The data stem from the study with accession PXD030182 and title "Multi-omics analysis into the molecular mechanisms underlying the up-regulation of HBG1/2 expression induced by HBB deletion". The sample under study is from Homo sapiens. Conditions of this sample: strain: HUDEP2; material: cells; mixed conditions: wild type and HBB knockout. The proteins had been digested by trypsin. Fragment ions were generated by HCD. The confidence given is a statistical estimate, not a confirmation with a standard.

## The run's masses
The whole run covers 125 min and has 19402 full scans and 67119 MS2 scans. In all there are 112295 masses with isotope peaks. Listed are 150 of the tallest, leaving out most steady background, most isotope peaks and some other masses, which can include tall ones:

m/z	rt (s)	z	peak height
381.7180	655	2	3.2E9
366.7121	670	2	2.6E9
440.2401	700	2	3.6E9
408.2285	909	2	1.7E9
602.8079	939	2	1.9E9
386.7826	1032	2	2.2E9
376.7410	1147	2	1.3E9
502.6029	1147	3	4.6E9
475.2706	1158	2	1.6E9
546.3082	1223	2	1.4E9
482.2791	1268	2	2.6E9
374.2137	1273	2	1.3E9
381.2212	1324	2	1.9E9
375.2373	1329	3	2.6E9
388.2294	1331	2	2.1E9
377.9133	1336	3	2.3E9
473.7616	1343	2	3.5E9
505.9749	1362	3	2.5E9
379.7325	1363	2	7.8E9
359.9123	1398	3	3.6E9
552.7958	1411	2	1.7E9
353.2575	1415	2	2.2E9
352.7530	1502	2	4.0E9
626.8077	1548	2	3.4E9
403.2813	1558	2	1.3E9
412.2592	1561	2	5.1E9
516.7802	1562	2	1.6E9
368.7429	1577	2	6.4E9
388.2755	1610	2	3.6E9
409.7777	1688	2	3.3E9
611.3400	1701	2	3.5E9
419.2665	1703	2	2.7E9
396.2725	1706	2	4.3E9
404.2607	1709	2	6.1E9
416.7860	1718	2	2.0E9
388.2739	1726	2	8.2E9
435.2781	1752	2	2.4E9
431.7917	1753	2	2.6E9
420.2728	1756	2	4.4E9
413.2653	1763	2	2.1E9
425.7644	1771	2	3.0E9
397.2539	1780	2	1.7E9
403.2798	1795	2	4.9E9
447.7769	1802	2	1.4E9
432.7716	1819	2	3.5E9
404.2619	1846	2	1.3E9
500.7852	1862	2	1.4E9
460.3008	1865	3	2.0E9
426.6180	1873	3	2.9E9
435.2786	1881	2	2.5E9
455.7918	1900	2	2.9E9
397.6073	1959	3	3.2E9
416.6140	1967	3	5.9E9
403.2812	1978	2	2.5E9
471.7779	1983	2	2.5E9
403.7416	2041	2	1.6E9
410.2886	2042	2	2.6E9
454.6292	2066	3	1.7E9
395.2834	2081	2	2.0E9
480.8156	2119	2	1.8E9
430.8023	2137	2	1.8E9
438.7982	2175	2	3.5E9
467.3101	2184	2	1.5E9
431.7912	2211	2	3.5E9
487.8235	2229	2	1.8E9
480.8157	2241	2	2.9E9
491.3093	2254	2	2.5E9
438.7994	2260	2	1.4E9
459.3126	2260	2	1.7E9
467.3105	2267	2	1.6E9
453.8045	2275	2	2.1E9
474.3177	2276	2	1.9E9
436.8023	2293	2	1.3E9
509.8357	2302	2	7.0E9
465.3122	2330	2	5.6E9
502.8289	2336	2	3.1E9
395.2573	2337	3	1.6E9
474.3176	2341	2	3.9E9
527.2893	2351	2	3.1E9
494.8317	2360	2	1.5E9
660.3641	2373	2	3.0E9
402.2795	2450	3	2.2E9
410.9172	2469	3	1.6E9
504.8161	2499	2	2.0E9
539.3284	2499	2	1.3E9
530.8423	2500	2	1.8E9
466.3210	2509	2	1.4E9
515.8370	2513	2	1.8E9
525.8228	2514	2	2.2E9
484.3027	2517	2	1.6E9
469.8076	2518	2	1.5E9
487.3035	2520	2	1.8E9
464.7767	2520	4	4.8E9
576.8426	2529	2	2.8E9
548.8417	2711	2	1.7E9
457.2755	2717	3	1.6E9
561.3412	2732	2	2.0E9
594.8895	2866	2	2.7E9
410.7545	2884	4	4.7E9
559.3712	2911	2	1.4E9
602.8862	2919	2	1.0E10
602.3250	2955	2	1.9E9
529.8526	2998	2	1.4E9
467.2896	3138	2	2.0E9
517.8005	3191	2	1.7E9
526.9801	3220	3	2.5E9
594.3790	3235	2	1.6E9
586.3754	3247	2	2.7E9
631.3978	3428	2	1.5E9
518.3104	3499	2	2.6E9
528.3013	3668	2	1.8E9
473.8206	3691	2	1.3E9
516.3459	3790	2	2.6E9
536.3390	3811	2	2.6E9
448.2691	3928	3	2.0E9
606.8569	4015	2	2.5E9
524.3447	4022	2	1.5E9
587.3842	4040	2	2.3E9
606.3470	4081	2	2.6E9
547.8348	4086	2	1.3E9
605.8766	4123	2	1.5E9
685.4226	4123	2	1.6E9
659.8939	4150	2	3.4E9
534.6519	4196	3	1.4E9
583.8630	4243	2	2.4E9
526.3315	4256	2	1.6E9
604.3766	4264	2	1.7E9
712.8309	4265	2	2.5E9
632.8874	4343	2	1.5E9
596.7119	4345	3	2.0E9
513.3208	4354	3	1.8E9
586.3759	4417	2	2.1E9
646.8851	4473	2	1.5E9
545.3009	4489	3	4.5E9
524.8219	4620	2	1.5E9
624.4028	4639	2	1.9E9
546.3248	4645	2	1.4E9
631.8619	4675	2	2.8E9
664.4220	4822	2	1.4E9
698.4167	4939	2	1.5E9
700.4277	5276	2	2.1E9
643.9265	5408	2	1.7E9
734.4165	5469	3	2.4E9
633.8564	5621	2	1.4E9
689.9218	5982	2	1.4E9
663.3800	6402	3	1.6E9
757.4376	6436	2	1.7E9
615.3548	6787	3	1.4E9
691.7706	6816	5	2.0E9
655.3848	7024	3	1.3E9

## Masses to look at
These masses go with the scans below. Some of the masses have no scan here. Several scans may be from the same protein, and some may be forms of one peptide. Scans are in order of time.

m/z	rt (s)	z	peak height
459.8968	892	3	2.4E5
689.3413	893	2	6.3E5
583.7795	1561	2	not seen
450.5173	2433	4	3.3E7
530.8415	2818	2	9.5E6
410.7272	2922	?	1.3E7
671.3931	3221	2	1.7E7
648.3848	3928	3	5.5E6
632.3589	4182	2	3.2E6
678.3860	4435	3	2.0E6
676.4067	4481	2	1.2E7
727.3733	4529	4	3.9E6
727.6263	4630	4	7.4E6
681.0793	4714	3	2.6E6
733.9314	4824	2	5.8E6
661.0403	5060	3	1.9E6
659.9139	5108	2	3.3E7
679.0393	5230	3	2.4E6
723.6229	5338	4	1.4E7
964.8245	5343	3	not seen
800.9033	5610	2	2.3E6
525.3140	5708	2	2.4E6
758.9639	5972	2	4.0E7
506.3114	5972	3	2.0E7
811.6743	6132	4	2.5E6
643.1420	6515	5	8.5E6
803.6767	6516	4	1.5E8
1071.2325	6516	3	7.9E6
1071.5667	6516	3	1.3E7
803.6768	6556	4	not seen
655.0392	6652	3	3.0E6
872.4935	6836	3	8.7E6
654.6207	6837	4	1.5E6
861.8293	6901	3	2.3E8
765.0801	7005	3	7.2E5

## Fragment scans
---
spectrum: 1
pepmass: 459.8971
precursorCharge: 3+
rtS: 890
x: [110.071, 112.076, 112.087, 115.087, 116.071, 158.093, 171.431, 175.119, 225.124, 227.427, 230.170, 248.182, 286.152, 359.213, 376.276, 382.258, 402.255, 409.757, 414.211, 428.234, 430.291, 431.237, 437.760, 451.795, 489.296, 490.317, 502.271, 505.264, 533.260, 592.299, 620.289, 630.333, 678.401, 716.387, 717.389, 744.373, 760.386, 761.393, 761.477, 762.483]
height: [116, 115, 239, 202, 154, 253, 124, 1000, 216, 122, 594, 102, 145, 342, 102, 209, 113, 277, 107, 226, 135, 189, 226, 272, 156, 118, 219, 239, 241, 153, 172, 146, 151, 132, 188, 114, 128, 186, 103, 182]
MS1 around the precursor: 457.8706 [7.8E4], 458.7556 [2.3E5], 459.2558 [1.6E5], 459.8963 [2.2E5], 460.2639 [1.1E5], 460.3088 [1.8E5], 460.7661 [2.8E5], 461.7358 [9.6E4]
Peaks accounted for:
ion	m/z
y1	175.119
intact tag	230.170
b1	359.213
y1-NH3	158.093
b2	533.260
immonium R-NH3	112.087
a2	505.264
y4	502.271
y3	431.237
b3	620.289
a3	592.299
y5	630.333
y2-NH3	286.152
y3-NH3	414.211
Best hit: [+229.1629]-EC[+71.0371]SQQAQQR, probable, 90%
From: Protein mono-ADP-ribosyltransferase PARP14 (PARP14, Q460N5)

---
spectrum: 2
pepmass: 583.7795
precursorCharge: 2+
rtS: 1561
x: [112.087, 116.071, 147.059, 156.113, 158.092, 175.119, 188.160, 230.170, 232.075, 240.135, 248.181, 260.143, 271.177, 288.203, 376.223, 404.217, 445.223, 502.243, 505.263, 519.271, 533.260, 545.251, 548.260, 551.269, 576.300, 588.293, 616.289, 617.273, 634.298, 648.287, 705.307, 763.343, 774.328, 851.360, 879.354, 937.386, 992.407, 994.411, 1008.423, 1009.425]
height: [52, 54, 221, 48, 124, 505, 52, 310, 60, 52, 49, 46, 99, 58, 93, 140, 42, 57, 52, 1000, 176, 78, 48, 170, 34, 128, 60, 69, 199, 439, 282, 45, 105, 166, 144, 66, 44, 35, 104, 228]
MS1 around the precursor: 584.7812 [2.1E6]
Peaks accounted for:
ion	m/z
y4	519.271
y1	175.119
b3	648.287
intact tag	230.170
b4	705.307
y5	634.298
b2	533.260
a5	851.360
b5	879.354
b1	404.217
y1-NH3	158.092
y2-NH3	271.177
a1	376.223
y5-NH3	617.273
int. GC[+71.0371]	232.075
y5-H2O	616.289
y2	288.203
y4-NH3	502.243
immonium R-NH3	112.087
a2	505.263
y6	763.343
y3-NH3	445.223
Best hit: [+229.1629]-C[+71.0371]EDGC[+71.0371]IR, probable, 90%
From: Glutaryl-CoA dehydrogenase, mitochondrial (GCDH, Q92947)

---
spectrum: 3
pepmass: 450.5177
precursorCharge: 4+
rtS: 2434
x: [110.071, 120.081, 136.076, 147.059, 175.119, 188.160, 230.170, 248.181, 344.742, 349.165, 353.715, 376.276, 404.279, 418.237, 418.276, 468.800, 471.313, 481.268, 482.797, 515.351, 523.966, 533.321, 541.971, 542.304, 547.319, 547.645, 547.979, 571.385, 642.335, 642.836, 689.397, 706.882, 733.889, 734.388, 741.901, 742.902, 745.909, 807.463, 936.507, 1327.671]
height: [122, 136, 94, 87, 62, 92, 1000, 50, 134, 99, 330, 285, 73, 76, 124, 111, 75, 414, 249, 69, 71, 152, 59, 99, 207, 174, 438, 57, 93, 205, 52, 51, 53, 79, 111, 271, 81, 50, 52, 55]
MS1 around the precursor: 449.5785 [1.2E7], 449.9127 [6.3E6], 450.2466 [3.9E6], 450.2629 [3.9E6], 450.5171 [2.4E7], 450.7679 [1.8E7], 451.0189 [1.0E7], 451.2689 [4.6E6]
Peaks accounted for:
ion	m/z
intact tag	230.170
y3(2+)	353.715
y1	376.276
b4(2+)	482.797
b5(2+)	547.319
immonium F	120.081
b2(2+)	344.742
b3(2+)	418.276
y4(2+)	418.237
y2-NH3	515.351
y3-NH3	689.397
Best hit: [+229.1629]-TK[+229.1629]FEEC[+71.0371]RK[+229.1629], probable, 90%
From: Ran-specific GTPase-activating protein (RANBP1, P43487)

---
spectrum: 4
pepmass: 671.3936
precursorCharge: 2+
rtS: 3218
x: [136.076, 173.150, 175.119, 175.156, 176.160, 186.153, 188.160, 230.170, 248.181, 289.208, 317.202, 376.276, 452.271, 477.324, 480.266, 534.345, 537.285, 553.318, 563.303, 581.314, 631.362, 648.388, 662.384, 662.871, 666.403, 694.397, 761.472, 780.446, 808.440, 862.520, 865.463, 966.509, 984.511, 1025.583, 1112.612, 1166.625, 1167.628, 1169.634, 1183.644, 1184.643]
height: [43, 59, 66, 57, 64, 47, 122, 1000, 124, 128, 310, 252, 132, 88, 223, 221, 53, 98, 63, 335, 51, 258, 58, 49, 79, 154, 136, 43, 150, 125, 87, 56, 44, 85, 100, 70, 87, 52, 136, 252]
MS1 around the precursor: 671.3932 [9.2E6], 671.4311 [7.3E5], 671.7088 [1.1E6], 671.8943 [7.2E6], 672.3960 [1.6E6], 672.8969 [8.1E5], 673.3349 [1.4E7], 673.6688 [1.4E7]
Peaks accounted for:
ion	m/z
intact tag	230.170
b3	581.314
b1	317.202
y4	648.388
y1	376.276
b2	480.266
y3	534.345
b4	694.397
b5	808.440
y5	761.472
a2	452.271
a1	289.208
y6	862.520
a3	553.318
y2	477.324
b6	865.463
y7	1025.583
a4	666.403
b3-H2O	563.303
p-H2O(2+)	662.384
b7	966.509
y4-NH3	631.362
a5	780.446
immonium Y	136.076
Best hit: (+229.16)-SYTLNGTK(+229.16), confident, 99%
From: Glutaryl-CoA dehydrogenase, mitochondrial (GCDH, Q92947)

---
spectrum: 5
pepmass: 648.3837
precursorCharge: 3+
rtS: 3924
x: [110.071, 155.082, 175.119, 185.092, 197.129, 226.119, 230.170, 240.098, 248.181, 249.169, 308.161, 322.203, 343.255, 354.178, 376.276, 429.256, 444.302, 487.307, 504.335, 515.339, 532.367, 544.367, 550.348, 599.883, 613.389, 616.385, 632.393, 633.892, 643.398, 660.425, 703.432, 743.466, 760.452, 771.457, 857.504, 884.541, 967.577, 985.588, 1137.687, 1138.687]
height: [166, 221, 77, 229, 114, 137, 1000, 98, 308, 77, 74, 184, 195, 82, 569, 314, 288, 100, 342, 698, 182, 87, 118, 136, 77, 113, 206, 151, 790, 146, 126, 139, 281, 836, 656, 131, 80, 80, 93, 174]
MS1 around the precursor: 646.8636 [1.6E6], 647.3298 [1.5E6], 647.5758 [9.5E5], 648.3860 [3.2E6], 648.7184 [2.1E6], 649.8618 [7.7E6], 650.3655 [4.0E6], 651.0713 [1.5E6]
Peaks accounted for:
ion	m/z
intact tag	230.170
b5	771.457
b4	643.398
b3	515.339
y6	857.504
y1	376.276
y2	504.335
y6(2+)	429.256
b2	444.302
y5	760.452
int. PG	155.082
y3	632.393
b1	343.255
a5	743.466
int. PGA	226.119
b6	884.541
y4	703.432
y2-NH3	487.307
int. PGAQ	354.178
b7-H2O	967.577
b7	985.588
Best hit: (+229.16)-ITAQQITTPGAQQK(+229.16), confident, 99%
From: E1A-binding protein p400 (EP400, Q96L91)

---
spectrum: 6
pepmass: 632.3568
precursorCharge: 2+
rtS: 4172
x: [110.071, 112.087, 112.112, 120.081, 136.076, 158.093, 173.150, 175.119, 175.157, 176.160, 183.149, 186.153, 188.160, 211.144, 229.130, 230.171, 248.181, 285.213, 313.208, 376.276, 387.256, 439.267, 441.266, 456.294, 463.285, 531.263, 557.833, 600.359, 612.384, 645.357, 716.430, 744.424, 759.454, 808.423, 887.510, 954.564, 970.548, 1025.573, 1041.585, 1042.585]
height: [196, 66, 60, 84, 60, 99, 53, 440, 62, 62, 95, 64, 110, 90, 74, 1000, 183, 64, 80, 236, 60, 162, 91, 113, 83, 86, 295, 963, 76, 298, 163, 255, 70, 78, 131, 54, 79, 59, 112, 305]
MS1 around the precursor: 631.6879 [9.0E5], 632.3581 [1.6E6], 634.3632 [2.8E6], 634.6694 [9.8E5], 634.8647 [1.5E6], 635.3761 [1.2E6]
Peaks accounted for:
ion	m/z
intact tag	230.171
p-CH4SO(2+)	600.359
y1	175.119
b4-CH4SO	645.357
b5-CH4SO	744.424
y4-NH3	439.267
y8	887.510
y4	456.294
y1-NH3	158.093
b2-CH4SO	441.266
immonium F	120.081
b5	808.423
y6	612.384
y2-NH3	229.130
y7	759.454
immonium R-NH3	112.087
b7-CH4SO	954.564
Best hit: (+229.16)-M(+15.99)QFGVPLAR, confident, 99%
From: Glutaryl-CoA dehydrogenase, mitochondrial (GCDH, Q92947)

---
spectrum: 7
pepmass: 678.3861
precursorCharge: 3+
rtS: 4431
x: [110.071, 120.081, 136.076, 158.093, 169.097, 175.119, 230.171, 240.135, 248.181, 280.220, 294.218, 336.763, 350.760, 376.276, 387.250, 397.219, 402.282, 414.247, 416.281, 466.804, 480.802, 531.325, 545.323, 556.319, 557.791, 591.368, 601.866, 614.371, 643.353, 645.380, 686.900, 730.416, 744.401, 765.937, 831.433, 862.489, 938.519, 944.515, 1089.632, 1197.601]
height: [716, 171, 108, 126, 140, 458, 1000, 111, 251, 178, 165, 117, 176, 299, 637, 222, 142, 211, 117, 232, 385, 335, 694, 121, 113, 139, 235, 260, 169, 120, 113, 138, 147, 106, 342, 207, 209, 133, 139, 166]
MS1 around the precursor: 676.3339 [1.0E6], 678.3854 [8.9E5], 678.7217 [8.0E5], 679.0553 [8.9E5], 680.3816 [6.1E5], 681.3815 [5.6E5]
Peaks accounted for:
ion	m/z
intact tag	230.171
b5(2+)	545.323
y1	175.119
b4(2+)	480.802
y9	831.433
b6(2+)	601.866
y4-NH3	397.219
y4	414.247
b2(2+)	350.760
y7	643.353
b1(2+)	294.218
y8	744.401
int. AP	169.097
b5	1089.632
b9-H2O(2+)	730.416
y10	944.515
y1-NH3	158.093
y6	556.319
b7(2+)	645.380
b3(2+)	416.281
b8-H2O(2+)	686.900
int. AAP	240.135
b10-H2O(2+)	765.937
Best hit: (+229.16)-K(+229.16)LMEEISTSAAPAAR, confident, 99%
From: E1A-binding protein p400 (EP400, Q96L91)

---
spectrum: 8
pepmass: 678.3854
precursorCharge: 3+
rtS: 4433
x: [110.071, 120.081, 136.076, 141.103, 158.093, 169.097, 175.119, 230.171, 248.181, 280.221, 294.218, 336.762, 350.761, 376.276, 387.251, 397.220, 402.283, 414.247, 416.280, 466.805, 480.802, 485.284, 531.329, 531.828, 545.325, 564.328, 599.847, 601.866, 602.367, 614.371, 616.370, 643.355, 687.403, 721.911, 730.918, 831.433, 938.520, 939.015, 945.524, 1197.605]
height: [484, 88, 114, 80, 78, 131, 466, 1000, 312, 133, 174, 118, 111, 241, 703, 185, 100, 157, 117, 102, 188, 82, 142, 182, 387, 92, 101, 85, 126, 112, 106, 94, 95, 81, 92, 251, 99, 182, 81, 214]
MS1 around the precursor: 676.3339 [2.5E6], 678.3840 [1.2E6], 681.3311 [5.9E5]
The same precursor as scan 7 and at about the same time. Recurring here: scan 7's b3(2+), b4(2+), b5(2+), b6(2+), y1, y4, y7 and y9.
Peaks accounted for:
ion	m/z
intact tag	230.171
y1	175.119
b5(2+)	545.325
y9	831.433
b4(2+)	480.802
y4-NH3	397.220
b1(2+)	294.218
y4	414.247
b6(2+) isotope	602.367
b3(2+)	416.280
b2(2+)	350.761
y7	643.355
b6(2+)	601.866
y5	485.284
y1-NH3	158.093
Best hit: (+229.16)-K(+229.16)LMEEISTSAAPAAR, confident, 99%
From: E1A-binding protein p400 (EP400, Q96L91)

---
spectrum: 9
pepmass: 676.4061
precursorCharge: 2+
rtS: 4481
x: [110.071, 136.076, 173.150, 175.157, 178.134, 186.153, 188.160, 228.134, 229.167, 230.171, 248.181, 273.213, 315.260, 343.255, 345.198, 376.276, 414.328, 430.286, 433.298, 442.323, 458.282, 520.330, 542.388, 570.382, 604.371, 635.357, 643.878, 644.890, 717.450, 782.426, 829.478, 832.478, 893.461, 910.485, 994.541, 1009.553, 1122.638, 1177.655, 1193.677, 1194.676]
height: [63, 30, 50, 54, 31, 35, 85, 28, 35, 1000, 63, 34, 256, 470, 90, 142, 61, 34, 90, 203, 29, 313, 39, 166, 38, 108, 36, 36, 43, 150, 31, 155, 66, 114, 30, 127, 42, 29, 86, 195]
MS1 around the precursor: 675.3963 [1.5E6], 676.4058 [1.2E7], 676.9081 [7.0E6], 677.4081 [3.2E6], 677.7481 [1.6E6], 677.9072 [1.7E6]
Peaks accounted for:
ion	m/z
intact tag	230.171
b1	343.255
y3	520.330
a1	315.260
b2	442.323
b3	570.382
b5	832.478
y5	782.426
y1	376.276
y7	1009.553
y6	910.485
y4	635.357
y2	433.298
y6-NH3	893.461
a2	414.328
b4	717.450
a3	542.388
int. VQ	228.134
Best hit: (+229.16)-LVQFDSGK(+229.16), confident, 99%
From: E1A-binding protein p400 (EP400, Q96L91)

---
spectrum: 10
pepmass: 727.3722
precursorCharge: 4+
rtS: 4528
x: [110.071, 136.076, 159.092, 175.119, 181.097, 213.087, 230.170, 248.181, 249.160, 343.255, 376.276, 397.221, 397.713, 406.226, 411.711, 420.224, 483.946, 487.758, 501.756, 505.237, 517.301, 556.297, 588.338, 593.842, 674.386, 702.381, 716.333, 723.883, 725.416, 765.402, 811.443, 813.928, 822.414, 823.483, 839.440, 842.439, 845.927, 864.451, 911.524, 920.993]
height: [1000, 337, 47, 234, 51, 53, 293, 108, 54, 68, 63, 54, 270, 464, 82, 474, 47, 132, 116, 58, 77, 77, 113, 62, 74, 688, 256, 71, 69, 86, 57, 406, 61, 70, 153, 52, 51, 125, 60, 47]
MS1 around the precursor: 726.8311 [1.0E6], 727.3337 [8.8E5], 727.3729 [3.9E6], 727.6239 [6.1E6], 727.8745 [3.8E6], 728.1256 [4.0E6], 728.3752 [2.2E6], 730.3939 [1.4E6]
Peaks accounted for:
ion	m/z
immonium H	110.071
b4	702.381
b5(2+)	420.224
y13-CH4SO(2+)	813.928
immonium Y	136.076
intact tag	230.170
y7	716.333
y1	175.119
b5	839.440
b6(2+)	501.756
b3	588.338
b5-NH3(2+)	411.711
b2	517.301
a4	674.386
y11(2+)	723.883
b1	343.255
y9(2+)	593.842
b5-NH3	822.414
y5	505.237
a5	811.443
y13(2+)	845.927
Best hit: [+229.1629]-IC[+71.0371]ANHYITPM[+15.9949]MELK[+229.1629]PNAGSDR, likely, 75%; or [+229.1629]-IC[+71.0371]ANHYITPMM[+15.9949]ELK[+229.1629]PNAGSDR, unlikely, 15%
Too few site-determining ions to place the modification firmly.
From: Ran-specific GTPase-activating protein (RANBP1, P43487)

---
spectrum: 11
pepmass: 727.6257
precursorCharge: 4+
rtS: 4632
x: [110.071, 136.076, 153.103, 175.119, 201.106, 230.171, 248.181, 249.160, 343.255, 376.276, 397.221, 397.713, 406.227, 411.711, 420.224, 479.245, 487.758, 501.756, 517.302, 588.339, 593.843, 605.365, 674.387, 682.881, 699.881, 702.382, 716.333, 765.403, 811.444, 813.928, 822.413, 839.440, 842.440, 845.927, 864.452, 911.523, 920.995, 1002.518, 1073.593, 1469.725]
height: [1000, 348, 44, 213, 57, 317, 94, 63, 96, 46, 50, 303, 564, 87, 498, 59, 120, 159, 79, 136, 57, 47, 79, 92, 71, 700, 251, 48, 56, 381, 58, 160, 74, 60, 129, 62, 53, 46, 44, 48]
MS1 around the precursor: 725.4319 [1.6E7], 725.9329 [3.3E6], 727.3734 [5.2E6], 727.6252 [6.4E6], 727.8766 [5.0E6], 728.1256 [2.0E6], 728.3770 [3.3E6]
Peaks accounted for:
ion	m/z
immonium H	110.071
b4	702.382
b5(2+)	420.224
y13-CH4SO(2+)	813.928
immonium Y	136.076
intact tag	230.171
y7	716.333
y1	175.119
b5	839.440
b6(2+)	501.756
b3	588.339
b1	343.255
b5-NH3(2+)	411.711
b2	517.302
a4	674.387
y13(2+)	845.927
b5-NH3	822.413
y9(2+)	593.843
a5	811.444
y8	1073.593
Best hit: [+229.1629]-IC[+71.0371]ANHYITPMM[+15.9949]ELK[+229.1629]PNAGSDR with an M+1 precursor, possible, 45%; or [+229.1629]-IC[+71.0371]ANHYITPM[+15.9949]MELK[+229.1629]PNAGSDR with an M+1 precursor, possible, 45%
Too few site-determining ions to place the modification firmly.
From: Ran-specific GTPase-activating protein (RANBP1, P43487)

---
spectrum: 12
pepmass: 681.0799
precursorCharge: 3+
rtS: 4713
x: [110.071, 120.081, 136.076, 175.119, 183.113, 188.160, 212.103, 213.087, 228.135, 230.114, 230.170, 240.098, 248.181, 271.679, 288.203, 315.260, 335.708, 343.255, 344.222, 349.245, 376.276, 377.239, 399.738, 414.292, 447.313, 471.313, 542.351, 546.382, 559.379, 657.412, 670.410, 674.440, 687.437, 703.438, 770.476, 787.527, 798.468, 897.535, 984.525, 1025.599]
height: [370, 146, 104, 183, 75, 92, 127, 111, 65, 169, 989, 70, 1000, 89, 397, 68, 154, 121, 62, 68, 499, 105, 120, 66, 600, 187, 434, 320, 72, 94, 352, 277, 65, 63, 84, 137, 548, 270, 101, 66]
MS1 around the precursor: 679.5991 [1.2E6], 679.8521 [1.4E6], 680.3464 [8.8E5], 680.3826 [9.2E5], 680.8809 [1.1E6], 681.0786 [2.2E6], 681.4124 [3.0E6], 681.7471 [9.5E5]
Peaks accounted for:
ion	m/z
intact tag	230.170
y2	447.313
b6	798.468
y1	376.276
b4	542.351
b5	670.410
y3	546.382
y4	674.440
b7	897.535
b3	471.313
int. QT	230.114
y5	787.527
int. QT-H2O	212.103
b1	343.255
y4-NH3	657.412
a6	770.476
a1	315.260
b2	414.292
b8	1025.599
int. QV	228.135
Best hit: (+229.16)-LAGAQQVQTQIQVAK(+229.16), confident, 99%
From: E1A-binding protein p400 (EP400, Q96L91)

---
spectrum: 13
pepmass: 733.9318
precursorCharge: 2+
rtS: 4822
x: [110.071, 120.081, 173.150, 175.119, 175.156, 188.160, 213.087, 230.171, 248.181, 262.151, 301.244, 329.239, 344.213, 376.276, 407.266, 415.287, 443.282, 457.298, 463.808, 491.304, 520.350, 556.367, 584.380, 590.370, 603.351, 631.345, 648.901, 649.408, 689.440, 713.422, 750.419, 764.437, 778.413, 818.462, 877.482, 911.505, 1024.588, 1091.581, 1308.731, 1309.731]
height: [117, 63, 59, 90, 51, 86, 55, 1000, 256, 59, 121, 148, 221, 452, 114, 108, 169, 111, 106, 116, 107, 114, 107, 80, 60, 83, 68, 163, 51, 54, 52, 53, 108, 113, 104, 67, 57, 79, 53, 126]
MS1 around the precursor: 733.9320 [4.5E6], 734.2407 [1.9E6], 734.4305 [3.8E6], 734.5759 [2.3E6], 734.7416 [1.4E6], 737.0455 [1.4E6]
Peaks accounted for:
ion	m/z
intact tag	230.171
y1	376.276
b1	344.213
b2	443.282
y4	649.408
b3	556.367
b5	818.462
a2	415.287
y6	911.505
immonium F	120.081
y7	1024.588
y5	764.437
Best hit: (+229.16)-NVLFDSSVK(+229.16), probable, 90%
From: Folliculin-interacting protein 1 (FNIP1, Q8TF40)

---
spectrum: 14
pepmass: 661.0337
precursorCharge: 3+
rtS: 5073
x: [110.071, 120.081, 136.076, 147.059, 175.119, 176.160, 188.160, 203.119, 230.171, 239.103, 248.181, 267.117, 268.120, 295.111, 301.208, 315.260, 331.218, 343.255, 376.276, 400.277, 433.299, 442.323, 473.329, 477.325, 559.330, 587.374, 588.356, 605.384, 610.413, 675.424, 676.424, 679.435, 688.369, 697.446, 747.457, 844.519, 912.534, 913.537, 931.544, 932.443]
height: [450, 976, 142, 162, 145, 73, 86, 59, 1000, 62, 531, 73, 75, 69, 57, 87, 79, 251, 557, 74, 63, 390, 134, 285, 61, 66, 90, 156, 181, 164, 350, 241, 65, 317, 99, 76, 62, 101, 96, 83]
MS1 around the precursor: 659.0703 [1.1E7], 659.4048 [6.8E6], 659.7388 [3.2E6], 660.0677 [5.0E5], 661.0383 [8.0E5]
Peaks accounted for:
ion	m/z
intact tag	230.171
immonium F	120.081
y1	376.276
b2	442.323
y4	676.424
b5	697.446
y2	477.325
b1	343.255
b5-H2O	679.435
b4	610.413
y3	605.384
b7-H2O	913.537
y5	747.457
b7	931.544
y3-NH3	588.356
a1	315.260
b6	844.519
y3-H2O	587.374
Best hit: [+229.1629]-IVPASFSC[+71.0371]EAAQTK[+229.1629], probable, 90%
From: Folliculin-interacting protein 1 (FNIP1, Q8TF40)

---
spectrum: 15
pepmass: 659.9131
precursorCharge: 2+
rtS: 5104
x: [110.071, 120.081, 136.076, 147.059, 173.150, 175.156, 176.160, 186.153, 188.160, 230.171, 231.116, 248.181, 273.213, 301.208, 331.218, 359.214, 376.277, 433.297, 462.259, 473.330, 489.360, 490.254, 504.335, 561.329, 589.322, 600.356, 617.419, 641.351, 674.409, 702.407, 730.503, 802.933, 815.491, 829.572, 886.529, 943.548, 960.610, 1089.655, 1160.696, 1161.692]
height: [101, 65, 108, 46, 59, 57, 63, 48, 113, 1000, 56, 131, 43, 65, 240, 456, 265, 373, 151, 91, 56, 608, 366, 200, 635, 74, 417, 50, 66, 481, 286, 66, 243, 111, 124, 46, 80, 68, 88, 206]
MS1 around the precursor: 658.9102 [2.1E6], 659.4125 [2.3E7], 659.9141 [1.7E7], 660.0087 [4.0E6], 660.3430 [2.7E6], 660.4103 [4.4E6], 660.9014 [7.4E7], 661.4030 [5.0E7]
Peaks accounted for:
ion	m/z
intact tag	230.171
b3	589.322
b2	490.254
b4	702.407
b1	359.214
y4	617.419
y2	433.297
y3	504.335
y5	730.503
y1	376.277
b5	815.491
a1	331.218
a3	561.329
a2	462.259
b6	886.529
y6	829.572
y7	960.610
a4	674.409
int. MV	231.116
b7	943.548
Best hit: (+229.16)-EMVILAGK(+229.16), confident, 99%
From: Protein mono-ADP-ribosyltransferase PARP14 (PARP14, Q460N5)

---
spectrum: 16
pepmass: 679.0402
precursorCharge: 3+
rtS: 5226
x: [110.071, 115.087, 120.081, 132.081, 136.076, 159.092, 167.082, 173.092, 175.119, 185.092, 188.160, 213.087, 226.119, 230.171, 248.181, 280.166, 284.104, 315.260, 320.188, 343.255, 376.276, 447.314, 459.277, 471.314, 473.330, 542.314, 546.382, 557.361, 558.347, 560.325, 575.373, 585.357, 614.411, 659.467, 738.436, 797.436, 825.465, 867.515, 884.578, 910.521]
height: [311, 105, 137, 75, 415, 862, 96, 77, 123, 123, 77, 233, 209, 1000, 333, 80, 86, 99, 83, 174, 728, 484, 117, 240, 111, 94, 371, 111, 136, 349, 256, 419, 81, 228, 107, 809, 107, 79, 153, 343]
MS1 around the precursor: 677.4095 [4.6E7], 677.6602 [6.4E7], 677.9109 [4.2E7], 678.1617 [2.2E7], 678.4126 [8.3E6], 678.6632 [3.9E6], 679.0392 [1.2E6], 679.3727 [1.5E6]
Peaks accounted for:
ion	m/z
intact tag	230.171
immonium W	159.092
b5	797.436
y1	376.276
y2	447.314
b3	585.357
immonium Y	136.076
b6	910.521
y3	575.373
b2	471.314
int. PD	213.087
b1	343.255
y3-NH3	558.347
int. PD-CO	185.092
a3	557.361
y5	825.465
y4	738.436
a1	315.260
Best hit: (+229.16)-IQNPDLWNSYQAK(+229.16), confident, 99%
From: Protein mono-ADP-ribosyltransferase PARP14 (PARP14, Q460N5)
Probable co-eluting peptide: (+229.16)-TQTPPLGQTPQLGLK(+229.16) [z=3] - b2 459.277, y3 546.382, b3 560.325, y4 659.467, b6 867.515, y6 884.578

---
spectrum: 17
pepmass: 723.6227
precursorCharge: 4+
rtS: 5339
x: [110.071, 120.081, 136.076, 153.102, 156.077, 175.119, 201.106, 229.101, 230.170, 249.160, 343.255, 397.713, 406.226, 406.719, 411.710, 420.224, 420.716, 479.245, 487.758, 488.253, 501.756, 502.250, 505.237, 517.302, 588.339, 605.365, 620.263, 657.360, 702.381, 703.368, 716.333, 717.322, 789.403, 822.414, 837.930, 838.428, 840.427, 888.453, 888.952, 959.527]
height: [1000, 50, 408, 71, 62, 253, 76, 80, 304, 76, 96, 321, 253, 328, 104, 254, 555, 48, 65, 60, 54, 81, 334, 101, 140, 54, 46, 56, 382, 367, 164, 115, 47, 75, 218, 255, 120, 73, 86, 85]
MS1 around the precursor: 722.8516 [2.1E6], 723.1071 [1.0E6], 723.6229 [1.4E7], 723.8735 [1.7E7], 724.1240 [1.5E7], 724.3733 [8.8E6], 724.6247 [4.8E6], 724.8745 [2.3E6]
Peaks accounted for:
ion	m/z
immonium H	110.071
b5(2+)	420.716
immonium Y	136.076
b4	703.368
y5	505.237
intact tag	230.170
y13(2+) isotope	838.428
y1	175.119
y13(2+)	837.930
y7	716.333
b3	588.339
b5	840.427
b5-H2O(2+)	411.710
b2	517.302
b1	343.255
y14(2+) isotope	888.952
int. PMMELK[+229.1629]	959.527
b6(2+)	502.250
int. PM	229.101
int. PM-CO	201.106
b5-H2O	822.414
y14(2+)	888.453
y12(2+)	789.403
Best hit: [+229.1629]-IC[+71.0371]AN[+0.9840]HYITPMMELK[+229.1629]PNAGSDR, likely, 80%
From: Ran-specific GTPase-activating protein (RANBP1, P43487), if the peptide is right

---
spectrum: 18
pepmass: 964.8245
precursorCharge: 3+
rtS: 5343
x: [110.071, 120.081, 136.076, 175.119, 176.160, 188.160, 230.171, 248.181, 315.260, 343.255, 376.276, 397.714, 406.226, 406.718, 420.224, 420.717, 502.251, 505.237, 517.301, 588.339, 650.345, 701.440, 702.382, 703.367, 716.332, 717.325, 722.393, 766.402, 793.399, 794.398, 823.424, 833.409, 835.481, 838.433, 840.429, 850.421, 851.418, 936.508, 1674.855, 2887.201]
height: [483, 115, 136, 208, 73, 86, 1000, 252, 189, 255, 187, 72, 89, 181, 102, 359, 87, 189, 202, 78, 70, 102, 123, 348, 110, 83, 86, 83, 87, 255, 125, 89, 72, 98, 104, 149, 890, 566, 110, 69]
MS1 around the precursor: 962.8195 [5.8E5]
Peaks accounted for:
ion	m/z
intact tag	230.171
immonium H	110.071
b5(2+)	420.717
b4	703.367
b1	343.255
y1	175.119
b2	517.301
a1	315.260
y5	505.237
immonium Y	136.076
y7	716.332
y13	1674.855
b5	840.429
b6(2+)	502.251
b3	588.339
Best hit: [+229.1629]-IC[+71.0371]AN[+0.9840]HYITPMMELK[+229.1629]PNAGSDR with an M+1 precursor, probable, 85%
From: Ran-specific GTPase-activating protein (RANBP1, P43487)

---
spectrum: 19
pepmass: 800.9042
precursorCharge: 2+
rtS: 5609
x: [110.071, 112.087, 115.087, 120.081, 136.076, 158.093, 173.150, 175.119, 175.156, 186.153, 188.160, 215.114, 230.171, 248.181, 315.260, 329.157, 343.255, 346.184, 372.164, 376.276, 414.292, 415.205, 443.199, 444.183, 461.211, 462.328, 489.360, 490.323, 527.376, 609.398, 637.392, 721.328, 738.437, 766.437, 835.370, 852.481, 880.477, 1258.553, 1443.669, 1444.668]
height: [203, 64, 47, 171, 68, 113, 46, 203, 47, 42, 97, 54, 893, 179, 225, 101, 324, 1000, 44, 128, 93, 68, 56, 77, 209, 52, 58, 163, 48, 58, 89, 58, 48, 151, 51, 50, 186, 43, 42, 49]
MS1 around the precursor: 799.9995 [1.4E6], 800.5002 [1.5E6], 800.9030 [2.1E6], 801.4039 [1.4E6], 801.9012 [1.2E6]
Peaks accounted for:
ion	m/z
y4	346.184
intact tag	230.171
b1	343.255
a1	315.260
y5	461.211
y1	175.119
b5	880.477
immonium F	120.081
b2	490.323
b4	766.437
y1-NH3	158.093
y4-NH3	329.157
b3	637.392
y5-NH3	444.183
immonium Y	136.076
immonium R-NH3	112.087
y7	721.328
a3	609.398
y2-NH3	215.114
a2	462.328
y8	835.370
a5	852.481
a4	738.437
y11	1258.553
Best hit: (+229.16)-LFFENPYN(+0.98)GGGR, confident, 99%
From: Protein mono-ADP-ribosyltransferase PARP14 (PARP14, Q460N5)

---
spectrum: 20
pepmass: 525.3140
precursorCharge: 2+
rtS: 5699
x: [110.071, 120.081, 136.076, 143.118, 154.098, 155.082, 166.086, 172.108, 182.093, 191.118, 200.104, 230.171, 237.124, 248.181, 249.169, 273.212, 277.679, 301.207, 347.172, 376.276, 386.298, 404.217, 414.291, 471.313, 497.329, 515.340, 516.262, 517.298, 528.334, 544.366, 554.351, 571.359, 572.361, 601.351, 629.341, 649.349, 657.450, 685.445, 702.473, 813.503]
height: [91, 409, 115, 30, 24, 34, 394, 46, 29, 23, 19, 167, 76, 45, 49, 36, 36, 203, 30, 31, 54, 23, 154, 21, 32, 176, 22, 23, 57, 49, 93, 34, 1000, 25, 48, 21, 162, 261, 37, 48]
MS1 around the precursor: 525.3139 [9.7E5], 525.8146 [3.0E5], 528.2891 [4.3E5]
Peaks accounted for:
ion	m/z
b4	572.361
immonium F	120.081
y1	166.086
b5	685.445
b1	301.207
b3	515.340
intact tag	230.171
a5	657.450
b2	414.291
b4-H2O	554.351
y2	237.124
a2	386.298
a4	544.366
b6	813.503
int. QA-CO	172.108
a1	273.212
b3-H2O	497.329
y3-H2O	347.172
int. QA	200.104
Best hit: (+229.16)-AITGIQAF, confident, 99%
From: Glutaryl-CoA dehydrogenase, mitochondrial (GCDH, Q92947)

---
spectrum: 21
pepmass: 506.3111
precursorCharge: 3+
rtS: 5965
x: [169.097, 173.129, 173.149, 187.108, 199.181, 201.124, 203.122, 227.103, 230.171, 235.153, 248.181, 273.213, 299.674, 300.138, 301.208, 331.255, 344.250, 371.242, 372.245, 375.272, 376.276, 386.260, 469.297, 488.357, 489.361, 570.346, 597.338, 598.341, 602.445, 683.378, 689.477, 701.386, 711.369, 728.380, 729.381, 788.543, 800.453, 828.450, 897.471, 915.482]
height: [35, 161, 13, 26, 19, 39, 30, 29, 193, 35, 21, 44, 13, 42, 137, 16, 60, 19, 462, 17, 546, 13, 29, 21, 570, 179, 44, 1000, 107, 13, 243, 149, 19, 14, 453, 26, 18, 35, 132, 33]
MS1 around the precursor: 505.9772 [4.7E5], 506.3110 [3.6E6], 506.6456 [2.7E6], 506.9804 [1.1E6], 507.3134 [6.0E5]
Peaks accounted for:
ion	m/z
b4	598.341
y2	489.361
y1	376.276
b2	372.245
b5	729.381
y4	689.477
intact tag	230.171
a4	570.346
int. SL-CO	173.129
a5	701.386
b1	301.208
b7-H2O	897.471
y3	602.445
a2	344.250
a1	273.213
int. SL	201.124
int. AP	169.097
b6	828.450
b7	915.482
b3	469.297
int. PE	227.103
y5	788.543
int. VS	187.108
b5-H2O	711.369
a6	800.453
y5-NH3(2+)	386.260
Best hit: (+229.16)-AAPEMVSLLK(+229.16), confident, 99%
From: Glutaryl-CoA dehydrogenase, mitochondrial (GCDH, Q92947)

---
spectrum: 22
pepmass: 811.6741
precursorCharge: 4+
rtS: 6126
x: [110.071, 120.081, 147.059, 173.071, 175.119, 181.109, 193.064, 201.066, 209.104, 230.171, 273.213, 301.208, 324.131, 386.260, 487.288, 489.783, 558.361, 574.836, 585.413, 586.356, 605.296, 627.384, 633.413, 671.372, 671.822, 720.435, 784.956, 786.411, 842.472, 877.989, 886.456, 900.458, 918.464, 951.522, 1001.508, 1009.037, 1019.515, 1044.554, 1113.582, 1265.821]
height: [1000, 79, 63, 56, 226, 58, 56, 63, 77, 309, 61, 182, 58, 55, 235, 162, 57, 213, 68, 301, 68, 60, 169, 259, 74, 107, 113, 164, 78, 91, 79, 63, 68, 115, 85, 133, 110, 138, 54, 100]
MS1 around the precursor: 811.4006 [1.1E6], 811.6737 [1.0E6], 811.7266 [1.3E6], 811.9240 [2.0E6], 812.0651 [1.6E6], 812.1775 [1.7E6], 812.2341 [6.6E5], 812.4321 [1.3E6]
Peaks accounted for:
ion	m/z
immonium H	110.071
intact tag	230.171
b3	586.356
b2	487.288
y1	175.119
b1	301.208
y9(2+)	633.413
b4-H2O	786.411
y16(2+)	1044.554
y15(2+)	1009.037
y14(2+)	951.522
y11(2+)	784.956
b6	1019.515
y10(2+)	720.435
y9	1265.821
y13(2+)	877.989
b6-H2O	1001.508
immonium F	120.081
y12(2+)	842.472
int. HA	209.104
b9(2+)	671.822
b5	918.464
y5	585.413
b5-H2O	900.458
a1	273.213
int. HA-CO	181.109
int. HAD	324.131
a3	558.361
Best hit: [+229.1629]-AWVW[+31.9898]NTHADFADEC[+71.0371]PK[+229.1629]PELLAIR, possible, 40%
From: Ran-specific GTPase-activating protein (RANBP1, P43487), if the peptide is right

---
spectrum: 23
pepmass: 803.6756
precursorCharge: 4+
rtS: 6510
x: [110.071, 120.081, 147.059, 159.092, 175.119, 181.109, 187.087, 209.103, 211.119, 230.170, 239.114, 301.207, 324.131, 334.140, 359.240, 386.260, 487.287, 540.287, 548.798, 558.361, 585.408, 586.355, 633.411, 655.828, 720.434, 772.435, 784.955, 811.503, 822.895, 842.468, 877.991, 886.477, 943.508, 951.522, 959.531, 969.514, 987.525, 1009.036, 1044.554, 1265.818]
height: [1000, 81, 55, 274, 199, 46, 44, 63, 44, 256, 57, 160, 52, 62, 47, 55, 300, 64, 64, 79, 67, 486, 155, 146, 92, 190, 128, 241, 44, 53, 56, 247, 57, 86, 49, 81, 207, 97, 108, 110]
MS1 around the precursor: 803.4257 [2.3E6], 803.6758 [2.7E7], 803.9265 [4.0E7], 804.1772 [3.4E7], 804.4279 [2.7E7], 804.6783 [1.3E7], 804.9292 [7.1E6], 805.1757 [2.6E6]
Peaks accounted for:
ion	m/z
immonium H	110.071
b3	586.355
b2	487.287
immonium W	159.092
intact tag	230.170
b5	886.477
y7	811.503
b6	987.525
y1	175.119
b4	772.435
b1	301.207
y9(2+)	633.411
b9(2+)	655.828
y11(2+)	784.955
y9	1265.818
y16(2+)	1044.554
y15(2+)	1009.036
y10(2+)	720.434
y14(2+)	951.522
b6-H2O	969.514
immonium F	120.081
a3	558.361
y5	585.408
int. HA	209.103
int. ADF	334.140
int. TH	239.114
y13(2+)	877.991
y12(2+)	842.468
int. HAD	324.131
a6	959.531
y3	359.240
int. HA-CO	181.109
int. TH-CO	211.119
Best hit: [+229.1629]-AWVWNTHADFADEC[+71.0371]PK[+229.1629]PELLAIR, probable, 90%
From: Ran-specific GTPase-activating protein (RANBP1, P43487)

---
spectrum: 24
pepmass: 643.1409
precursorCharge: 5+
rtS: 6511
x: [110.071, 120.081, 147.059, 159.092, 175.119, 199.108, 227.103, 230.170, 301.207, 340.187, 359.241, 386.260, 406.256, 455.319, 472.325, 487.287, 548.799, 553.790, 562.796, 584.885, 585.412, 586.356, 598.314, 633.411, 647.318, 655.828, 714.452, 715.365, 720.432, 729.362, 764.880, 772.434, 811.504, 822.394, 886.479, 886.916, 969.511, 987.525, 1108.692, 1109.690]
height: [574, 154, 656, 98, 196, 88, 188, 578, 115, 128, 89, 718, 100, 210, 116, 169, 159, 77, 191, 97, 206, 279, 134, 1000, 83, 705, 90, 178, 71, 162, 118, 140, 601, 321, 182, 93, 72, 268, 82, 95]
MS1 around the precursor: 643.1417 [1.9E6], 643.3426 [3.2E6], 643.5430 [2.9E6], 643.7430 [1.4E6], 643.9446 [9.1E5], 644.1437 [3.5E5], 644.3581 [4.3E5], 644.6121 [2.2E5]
Same neutral mass as scan 23, at another charge and at about the same time. The peaks in common include that scan's b6, b9(2+), y1, y3, y5, y7, y9(2+) and y10(2+).
Peaks accounted for:
ion	m/z
y9(2+)	633.411
b9(2+)	655.828
y7	811.504
intact tag	230.170
immonium H	110.071
b12(2+)	822.394
b3	586.356
b6	987.525
int. PK[+229.1629]	455.319
y5	585.412
y1	175.119
b7(2+)	562.796
int. PE	227.103
b5	886.479
b2	487.287
b10(2+)	729.362
immonium F	120.081
b4	772.434
b8(2+)	598.314
int. PEL	340.187
b11(2+)	764.880
y4	472.325
b1	301.207
y7(2+)	406.256
immonium W	159.092
y8(2+)	584.885
b13(2+)	886.916
y6	714.452
y3	359.241
int. PE-CO	199.108
b9-NH3(2+)	647.318
b7-H2O(2+)	553.790
b6-H2O	969.511
y10(2+)	720.432
Best hit: [+229.1629]-AWVWNTHADFADEC[+71.0371]PK[+229.1629]PELLAIR, probable, 90%
From: Ran-specific GTPase-activating protein (RANBP1, P43487)

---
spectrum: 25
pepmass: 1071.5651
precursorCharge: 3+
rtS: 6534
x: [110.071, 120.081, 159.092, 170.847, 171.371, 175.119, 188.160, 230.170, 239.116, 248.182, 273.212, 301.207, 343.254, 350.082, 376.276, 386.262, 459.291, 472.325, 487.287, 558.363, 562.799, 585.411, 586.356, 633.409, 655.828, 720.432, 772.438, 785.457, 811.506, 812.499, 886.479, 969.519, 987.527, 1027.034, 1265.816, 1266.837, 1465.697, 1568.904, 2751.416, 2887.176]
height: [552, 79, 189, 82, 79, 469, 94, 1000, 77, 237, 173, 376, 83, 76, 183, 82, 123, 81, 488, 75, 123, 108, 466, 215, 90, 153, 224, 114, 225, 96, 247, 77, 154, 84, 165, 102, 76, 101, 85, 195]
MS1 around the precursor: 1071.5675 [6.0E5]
Peaks accounted for:
ion	m/z
intact tag	230.170
immonium H	110.071
b2	487.287
y1	175.119
b3	586.356
b1	301.207
b5	886.479
y7	811.506
b4	772.438
y9(2+)	633.409
immonium W	159.092
a1	273.212
y9	1265.816
b6	987.527
y10(2+)	720.432
a2	459.291
b7(2+)	562.799
y5	585.411
y11	1568.904
b9(2+)	655.828
y4	472.325
immonium F	120.081
int. TH	239.116
b6-H2O	969.519
a3	558.363
Best hit: [+229.1629]-AWVWNTHADFADEC[+71.0371]PK[+229.1629]PELLAIR with an M+1 precursor, probable, 90%
From: Ran-specific GTPase-activating protein (RANBP1, P43487)

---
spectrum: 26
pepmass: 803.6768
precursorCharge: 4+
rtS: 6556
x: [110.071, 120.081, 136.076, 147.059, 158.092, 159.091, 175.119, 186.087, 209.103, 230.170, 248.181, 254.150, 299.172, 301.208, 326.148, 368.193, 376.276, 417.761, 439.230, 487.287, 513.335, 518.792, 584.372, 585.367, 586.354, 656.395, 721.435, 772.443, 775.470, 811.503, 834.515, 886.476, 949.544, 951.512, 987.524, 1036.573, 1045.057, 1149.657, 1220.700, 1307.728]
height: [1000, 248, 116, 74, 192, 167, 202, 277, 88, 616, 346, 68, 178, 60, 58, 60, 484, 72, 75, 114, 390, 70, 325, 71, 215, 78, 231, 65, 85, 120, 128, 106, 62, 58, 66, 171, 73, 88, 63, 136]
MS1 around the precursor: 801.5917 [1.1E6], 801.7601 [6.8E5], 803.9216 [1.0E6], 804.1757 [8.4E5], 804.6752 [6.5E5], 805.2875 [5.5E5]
The same precursor as scan 23. The peaks in common include scan 23's b1, b2, b3, b5, b6, y1, y7 and y14(2+).
Peaks accounted for:
ion	m/z
immonium H	110.071
intact tag	230.170
immonium F	120.081
b3	586.354
y1	175.119
y1-NH3	158.092
immonium W	159.091
y7	811.503
b2	487.287
b5	886.476
b6	987.524
b1	301.208
y14(2+)	951.512
Best hit: [+229.1629]-AWVWNTHADFADEC[+71.0371]PK[+229.1629]PELLAIR, probable, 90%
From: Ran-specific GTPase-activating protein (RANBP1, P43487)

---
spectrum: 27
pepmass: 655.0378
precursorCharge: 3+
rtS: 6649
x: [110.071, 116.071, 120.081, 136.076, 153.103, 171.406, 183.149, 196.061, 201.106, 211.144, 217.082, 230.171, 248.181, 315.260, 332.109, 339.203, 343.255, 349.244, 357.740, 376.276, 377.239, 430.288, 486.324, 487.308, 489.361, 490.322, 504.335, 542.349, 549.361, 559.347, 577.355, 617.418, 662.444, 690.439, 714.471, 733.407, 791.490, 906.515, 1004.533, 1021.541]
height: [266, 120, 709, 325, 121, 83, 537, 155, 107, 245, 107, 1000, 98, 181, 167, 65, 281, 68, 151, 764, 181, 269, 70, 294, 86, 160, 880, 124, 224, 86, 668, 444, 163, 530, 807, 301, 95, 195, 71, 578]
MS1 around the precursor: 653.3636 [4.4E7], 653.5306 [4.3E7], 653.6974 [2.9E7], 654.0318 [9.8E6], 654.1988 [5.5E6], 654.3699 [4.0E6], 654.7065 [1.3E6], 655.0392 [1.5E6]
Peaks accounted for:
ion	m/z
intact tag	230.171
y2	504.335
y4	714.471
y1	376.276
immonium F	120.081
b3	577.355
b7	1021.541
int. PL-CO	183.149
b4	690.439
y3	617.418
y2-NH3	487.308
b1	343.255
b2	430.288
int. PL	211.144
a3	549.361
b6	906.515
a1	315.260
int. TDD	332.109
a4	662.444
y4(2+)	357.740
int. TD	217.082
b5	791.490
b3-H2O	559.347
y2-H2O	486.324
int. PLQ	339.203
Best hit: (+229.16)-ISFITDDPMPLQK(+229.16), confident, 99%
From: Myotubularin-related protein 10 (MTMR10, Q9NXD2)

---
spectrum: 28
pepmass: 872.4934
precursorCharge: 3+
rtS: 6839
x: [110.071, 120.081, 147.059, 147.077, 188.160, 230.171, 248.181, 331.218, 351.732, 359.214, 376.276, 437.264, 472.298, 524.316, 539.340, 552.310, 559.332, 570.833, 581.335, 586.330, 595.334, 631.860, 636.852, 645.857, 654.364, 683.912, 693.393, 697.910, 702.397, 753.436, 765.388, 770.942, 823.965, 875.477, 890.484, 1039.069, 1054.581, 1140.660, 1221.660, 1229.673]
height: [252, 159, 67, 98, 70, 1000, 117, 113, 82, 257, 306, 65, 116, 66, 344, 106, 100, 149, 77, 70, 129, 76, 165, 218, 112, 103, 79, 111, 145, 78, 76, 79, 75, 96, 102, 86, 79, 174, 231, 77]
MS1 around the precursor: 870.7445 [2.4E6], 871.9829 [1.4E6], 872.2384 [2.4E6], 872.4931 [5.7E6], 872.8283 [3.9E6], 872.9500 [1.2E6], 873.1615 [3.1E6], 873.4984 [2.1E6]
Peaks accounted for:
ion	m/z
intact tag	230.171
y2	539.340
y1	376.276
b1	359.214
y8	1221.660
immonium F	120.081
b2	472.298
a1	331.218
y3	654.364
b7(2+)	697.910
b5	890.484
b3	559.332
b10(2+)	875.477
b13(2+)	1039.069
y4	753.436
Best hit: (+229.16)-EISLW(+31.99)FK(+229.16)PEELVDYK(+229.16), probable, 90%
From: Nucleoside diphosphate kinase B (NME2, P22392)

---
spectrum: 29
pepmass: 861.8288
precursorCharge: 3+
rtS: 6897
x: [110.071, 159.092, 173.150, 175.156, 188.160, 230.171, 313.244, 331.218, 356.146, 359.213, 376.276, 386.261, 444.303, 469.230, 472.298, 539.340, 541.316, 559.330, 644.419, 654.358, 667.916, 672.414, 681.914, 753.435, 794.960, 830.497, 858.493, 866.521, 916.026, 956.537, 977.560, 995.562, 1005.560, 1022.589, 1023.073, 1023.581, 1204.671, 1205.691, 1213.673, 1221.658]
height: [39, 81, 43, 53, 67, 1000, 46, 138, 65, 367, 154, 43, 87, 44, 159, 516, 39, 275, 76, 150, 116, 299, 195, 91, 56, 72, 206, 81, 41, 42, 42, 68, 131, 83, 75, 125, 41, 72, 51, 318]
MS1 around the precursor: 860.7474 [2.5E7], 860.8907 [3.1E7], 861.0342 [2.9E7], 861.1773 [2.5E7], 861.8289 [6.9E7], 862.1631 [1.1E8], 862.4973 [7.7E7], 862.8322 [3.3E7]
Compared with scan 28, this peptide measures about 31.99 Da lighter. The peaks in common include scan 28's b1, b2, b3, y1, y2, y4 and y8. Moved by the same mass, divided by the ion's charge: that scan's b5 to 858.493, b7(2+) to 681.914, b13(2+) to 1023.073.
Peaks accounted for:
ion	m/z
intact tag	230.171
y2	539.340
b1	359.213
y8	1221.658
b4	672.414
b3	559.330
b5	858.493
b7(2+)	681.914
b2	472.298
y1	376.276
a1	331.218
b6	1005.560
b13(2+) isotope	1023.581
y4	753.435
a2	444.303
immonium W	159.092
y5	866.521
a4	644.419
b13(2+)	1023.073
a5	830.497
y6	995.562
int. PEE	356.146
b9(2+)	794.960
int. PEEL	469.230
y6-H2O	977.560
y11(2+)	956.537
b11(2+)	916.026
b3-H2O	541.316
Best hit: (+229.16)-EISLWFK(+229.16)PEELVDYK(+229.16), confident, 99%
From: Nucleoside diphosphate kinase B (NME2, P22392)

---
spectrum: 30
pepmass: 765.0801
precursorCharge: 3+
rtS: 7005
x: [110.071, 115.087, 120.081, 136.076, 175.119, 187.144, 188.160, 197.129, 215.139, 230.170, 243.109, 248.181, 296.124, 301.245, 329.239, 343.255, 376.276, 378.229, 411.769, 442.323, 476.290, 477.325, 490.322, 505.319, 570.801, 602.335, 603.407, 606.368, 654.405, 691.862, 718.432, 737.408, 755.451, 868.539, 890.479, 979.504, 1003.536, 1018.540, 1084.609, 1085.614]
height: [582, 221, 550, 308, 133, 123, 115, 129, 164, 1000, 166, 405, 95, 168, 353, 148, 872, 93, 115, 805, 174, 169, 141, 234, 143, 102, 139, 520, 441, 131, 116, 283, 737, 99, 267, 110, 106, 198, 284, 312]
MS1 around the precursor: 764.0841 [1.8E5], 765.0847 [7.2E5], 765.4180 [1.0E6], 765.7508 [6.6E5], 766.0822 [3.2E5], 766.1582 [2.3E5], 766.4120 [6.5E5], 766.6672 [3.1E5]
Peaks accounted for:
ion	m/z
intact tag	230.170
y1	376.276
b2	442.323
b5	755.451
y3	606.368
b4	654.405
b1	329.239
b8 isotope	1085.614
b8	1084.609
y4	737.408
y2	505.319
a1	301.245
int. NQ	243.109
int. TL	215.139
int. TL-H2O	197.129
int. TL-CO	187.144
y6	979.504
b6	868.539
Best hit: (+229.16)-VIPDTLTDMVNQMTEK(+229.16), confident, 99%
From: Ceramide glucosyltransferase (UGCG, Q16739)

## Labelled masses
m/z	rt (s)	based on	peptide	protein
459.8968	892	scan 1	[+229.1629]-EC[+71.0371]SQQAQQR	PARP14
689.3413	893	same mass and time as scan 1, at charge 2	[+229.1629]-EC[+71.0371]SQQAQQR	PARP14
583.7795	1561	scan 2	[+229.1629]-C[+71.0371]EDGC[+71.0371]IR	GCDH
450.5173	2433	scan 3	[+229.1629]-TK[+229.1629]FEEC[+71.0371]RK[+229.1629]	RANBP1
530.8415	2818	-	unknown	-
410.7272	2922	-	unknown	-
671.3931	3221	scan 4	(+229.16)-SYTLNGTK(+229.16)	GCDH
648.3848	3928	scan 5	(+229.16)-ITAQQITTPGAQQK(+229.16)	EP400
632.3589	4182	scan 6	(+229.16)-M(+15.99)QFGVPLAR	GCDH
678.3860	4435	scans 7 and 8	(+229.16)-K(+229.16)LMEEISTSAAPAAR	EP400
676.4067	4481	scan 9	(+229.16)-LVQFDSGK(+229.16)	EP400
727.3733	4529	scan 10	[+229.1629]-IC[+71.0371]ANHYITPM[+15.9949]MELK[+229.1629]PNAGSDR (site uncertain)	RANBP1
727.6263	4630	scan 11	[+229.1629]-IC[+71.0371]ANHYITPMM[+15.9949]ELK[+229.1629]PNAGSDR with an M+1 precursor (site uncertain)	RANBP1
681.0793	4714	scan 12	(+229.16)-LAGAQQVQTQIQVAK(+229.16)	EP400
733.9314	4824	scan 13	(+229.16)-NVLFDSSVK(+229.16)	FNIP1
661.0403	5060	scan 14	[+229.1629]-IVPASFSC[+71.0371]EAAQTK[+229.1629]	FNIP1
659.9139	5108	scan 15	(+229.16)-EMVILAGK(+229.16)	PARP14
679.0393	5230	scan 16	(+229.16)-IQNPDLWNSYQAK(+229.16)	PARP14
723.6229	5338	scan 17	[+229.1629]-IC[+71.0371]AN[+0.9840]HYITPMMELK[+229.1629]PNAGSDR (uncertain)	RANBP1, if the peptide is right
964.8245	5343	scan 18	[+229.1629]-IC[+71.0371]AN[+0.9840]HYITPMMELK[+229.1629]PNAGSDR with an M+1 precursor	RANBP1
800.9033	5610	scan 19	(+229.16)-LFFENPYN(+0.98)GGGR	PARP14
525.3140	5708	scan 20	(+229.16)-AITGIQAF	GCDH
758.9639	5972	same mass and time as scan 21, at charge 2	(+229.16)-AAPEMVSLLK(+229.16)	GCDH
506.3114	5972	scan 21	(+229.16)-AAPEMVSLLK(+229.16)	GCDH
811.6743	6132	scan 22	[+229.1629]-AWVW[+31.9898]NTHADFADEC[+71.0371]PK[+229.1629]PELLAIR (only a guess)	RANBP1, if the peptide is right
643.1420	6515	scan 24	[+229.1629]-AWVWNTHADFADEC[+71.0371]PK[+229.1629]PELLAIR	RANBP1
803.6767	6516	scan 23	[+229.1629]-AWVWNTHADFADEC[+71.0371]PK[+229.1629]PELLAIR	RANBP1
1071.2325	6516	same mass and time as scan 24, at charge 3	[+229.1629]-AWVWNTHADFADEC[+71.0371]PK[+229.1629]PELLAIR	RANBP1
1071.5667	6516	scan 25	[+229.1629]-AWVWNTHADFADEC[+71.0371]PK[+229.1629]PELLAIR with an M+1 precursor	RANBP1
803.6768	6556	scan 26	[+229.1629]-AWVWNTHADFADEC[+71.0371]PK[+229.1629]PELLAIR	RANBP1
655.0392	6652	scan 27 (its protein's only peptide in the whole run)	(+229.16)-ISFITDDPMPLQK(+229.16)	MTMR10 (rests on one peptide)
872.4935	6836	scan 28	(+229.16)-EISLW(+31.99)FK(+229.16)PEELVDYK(+229.16)	NME2
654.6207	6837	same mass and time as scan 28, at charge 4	(+229.16)-EISLW(+31.99)FK(+229.16)PEELVDYK(+229.16)	NME2
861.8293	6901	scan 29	(+229.16)-EISLWFK(+229.16)PEELVDYK(+229.16)	NME2
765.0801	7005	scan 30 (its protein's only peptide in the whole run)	(+229.16)-VIPDTLTDMVNQMTEK(+229.16)	UGCG (rests on one peptide)

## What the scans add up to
- Scans 1, 15, 16 and 19: 4 peptides of Protein mono-ADP-ribosyltransferase PARP14 (PARP14, Q460N5). These scans cover residues 246-257, 431-438, 1273-1281 and 1651-1663 of its 1801 residues.
- Scans 2, 4, 6, 20 and 21: 5 peptides of Glutaryl-CoA dehydrogenase, mitochondrial (GCDH, Q92947). These scans cover residues 203-210, 228-234, 320-328, 362-371 and 427-434 of its 438 residues.
- Scans 3, 10, 11, 18, 23, 24, 25 and 26: 3 peptides of Ran-specific GTPase-activating protein (RANBP1, P43487). These scans cover residues 98-141 and 153-160 of its 201 residues. Scans 17 and 22 may belong here too.
- Scans 5, 7, 8, 9 and 12: 4 peptides of E1A-binding protein p400 (EP400, Q96L91). These scans cover residues 1438-1452, 1892-1899, 2995-3008 and 3032-3046 of its 3159 residues.
- Scans 13 and 14: 2 peptides of Folliculin-interacting protein 1 (FNIP1, Q8TF40). These scans cover residues 56-64 and 737-750 of its 1166 residues.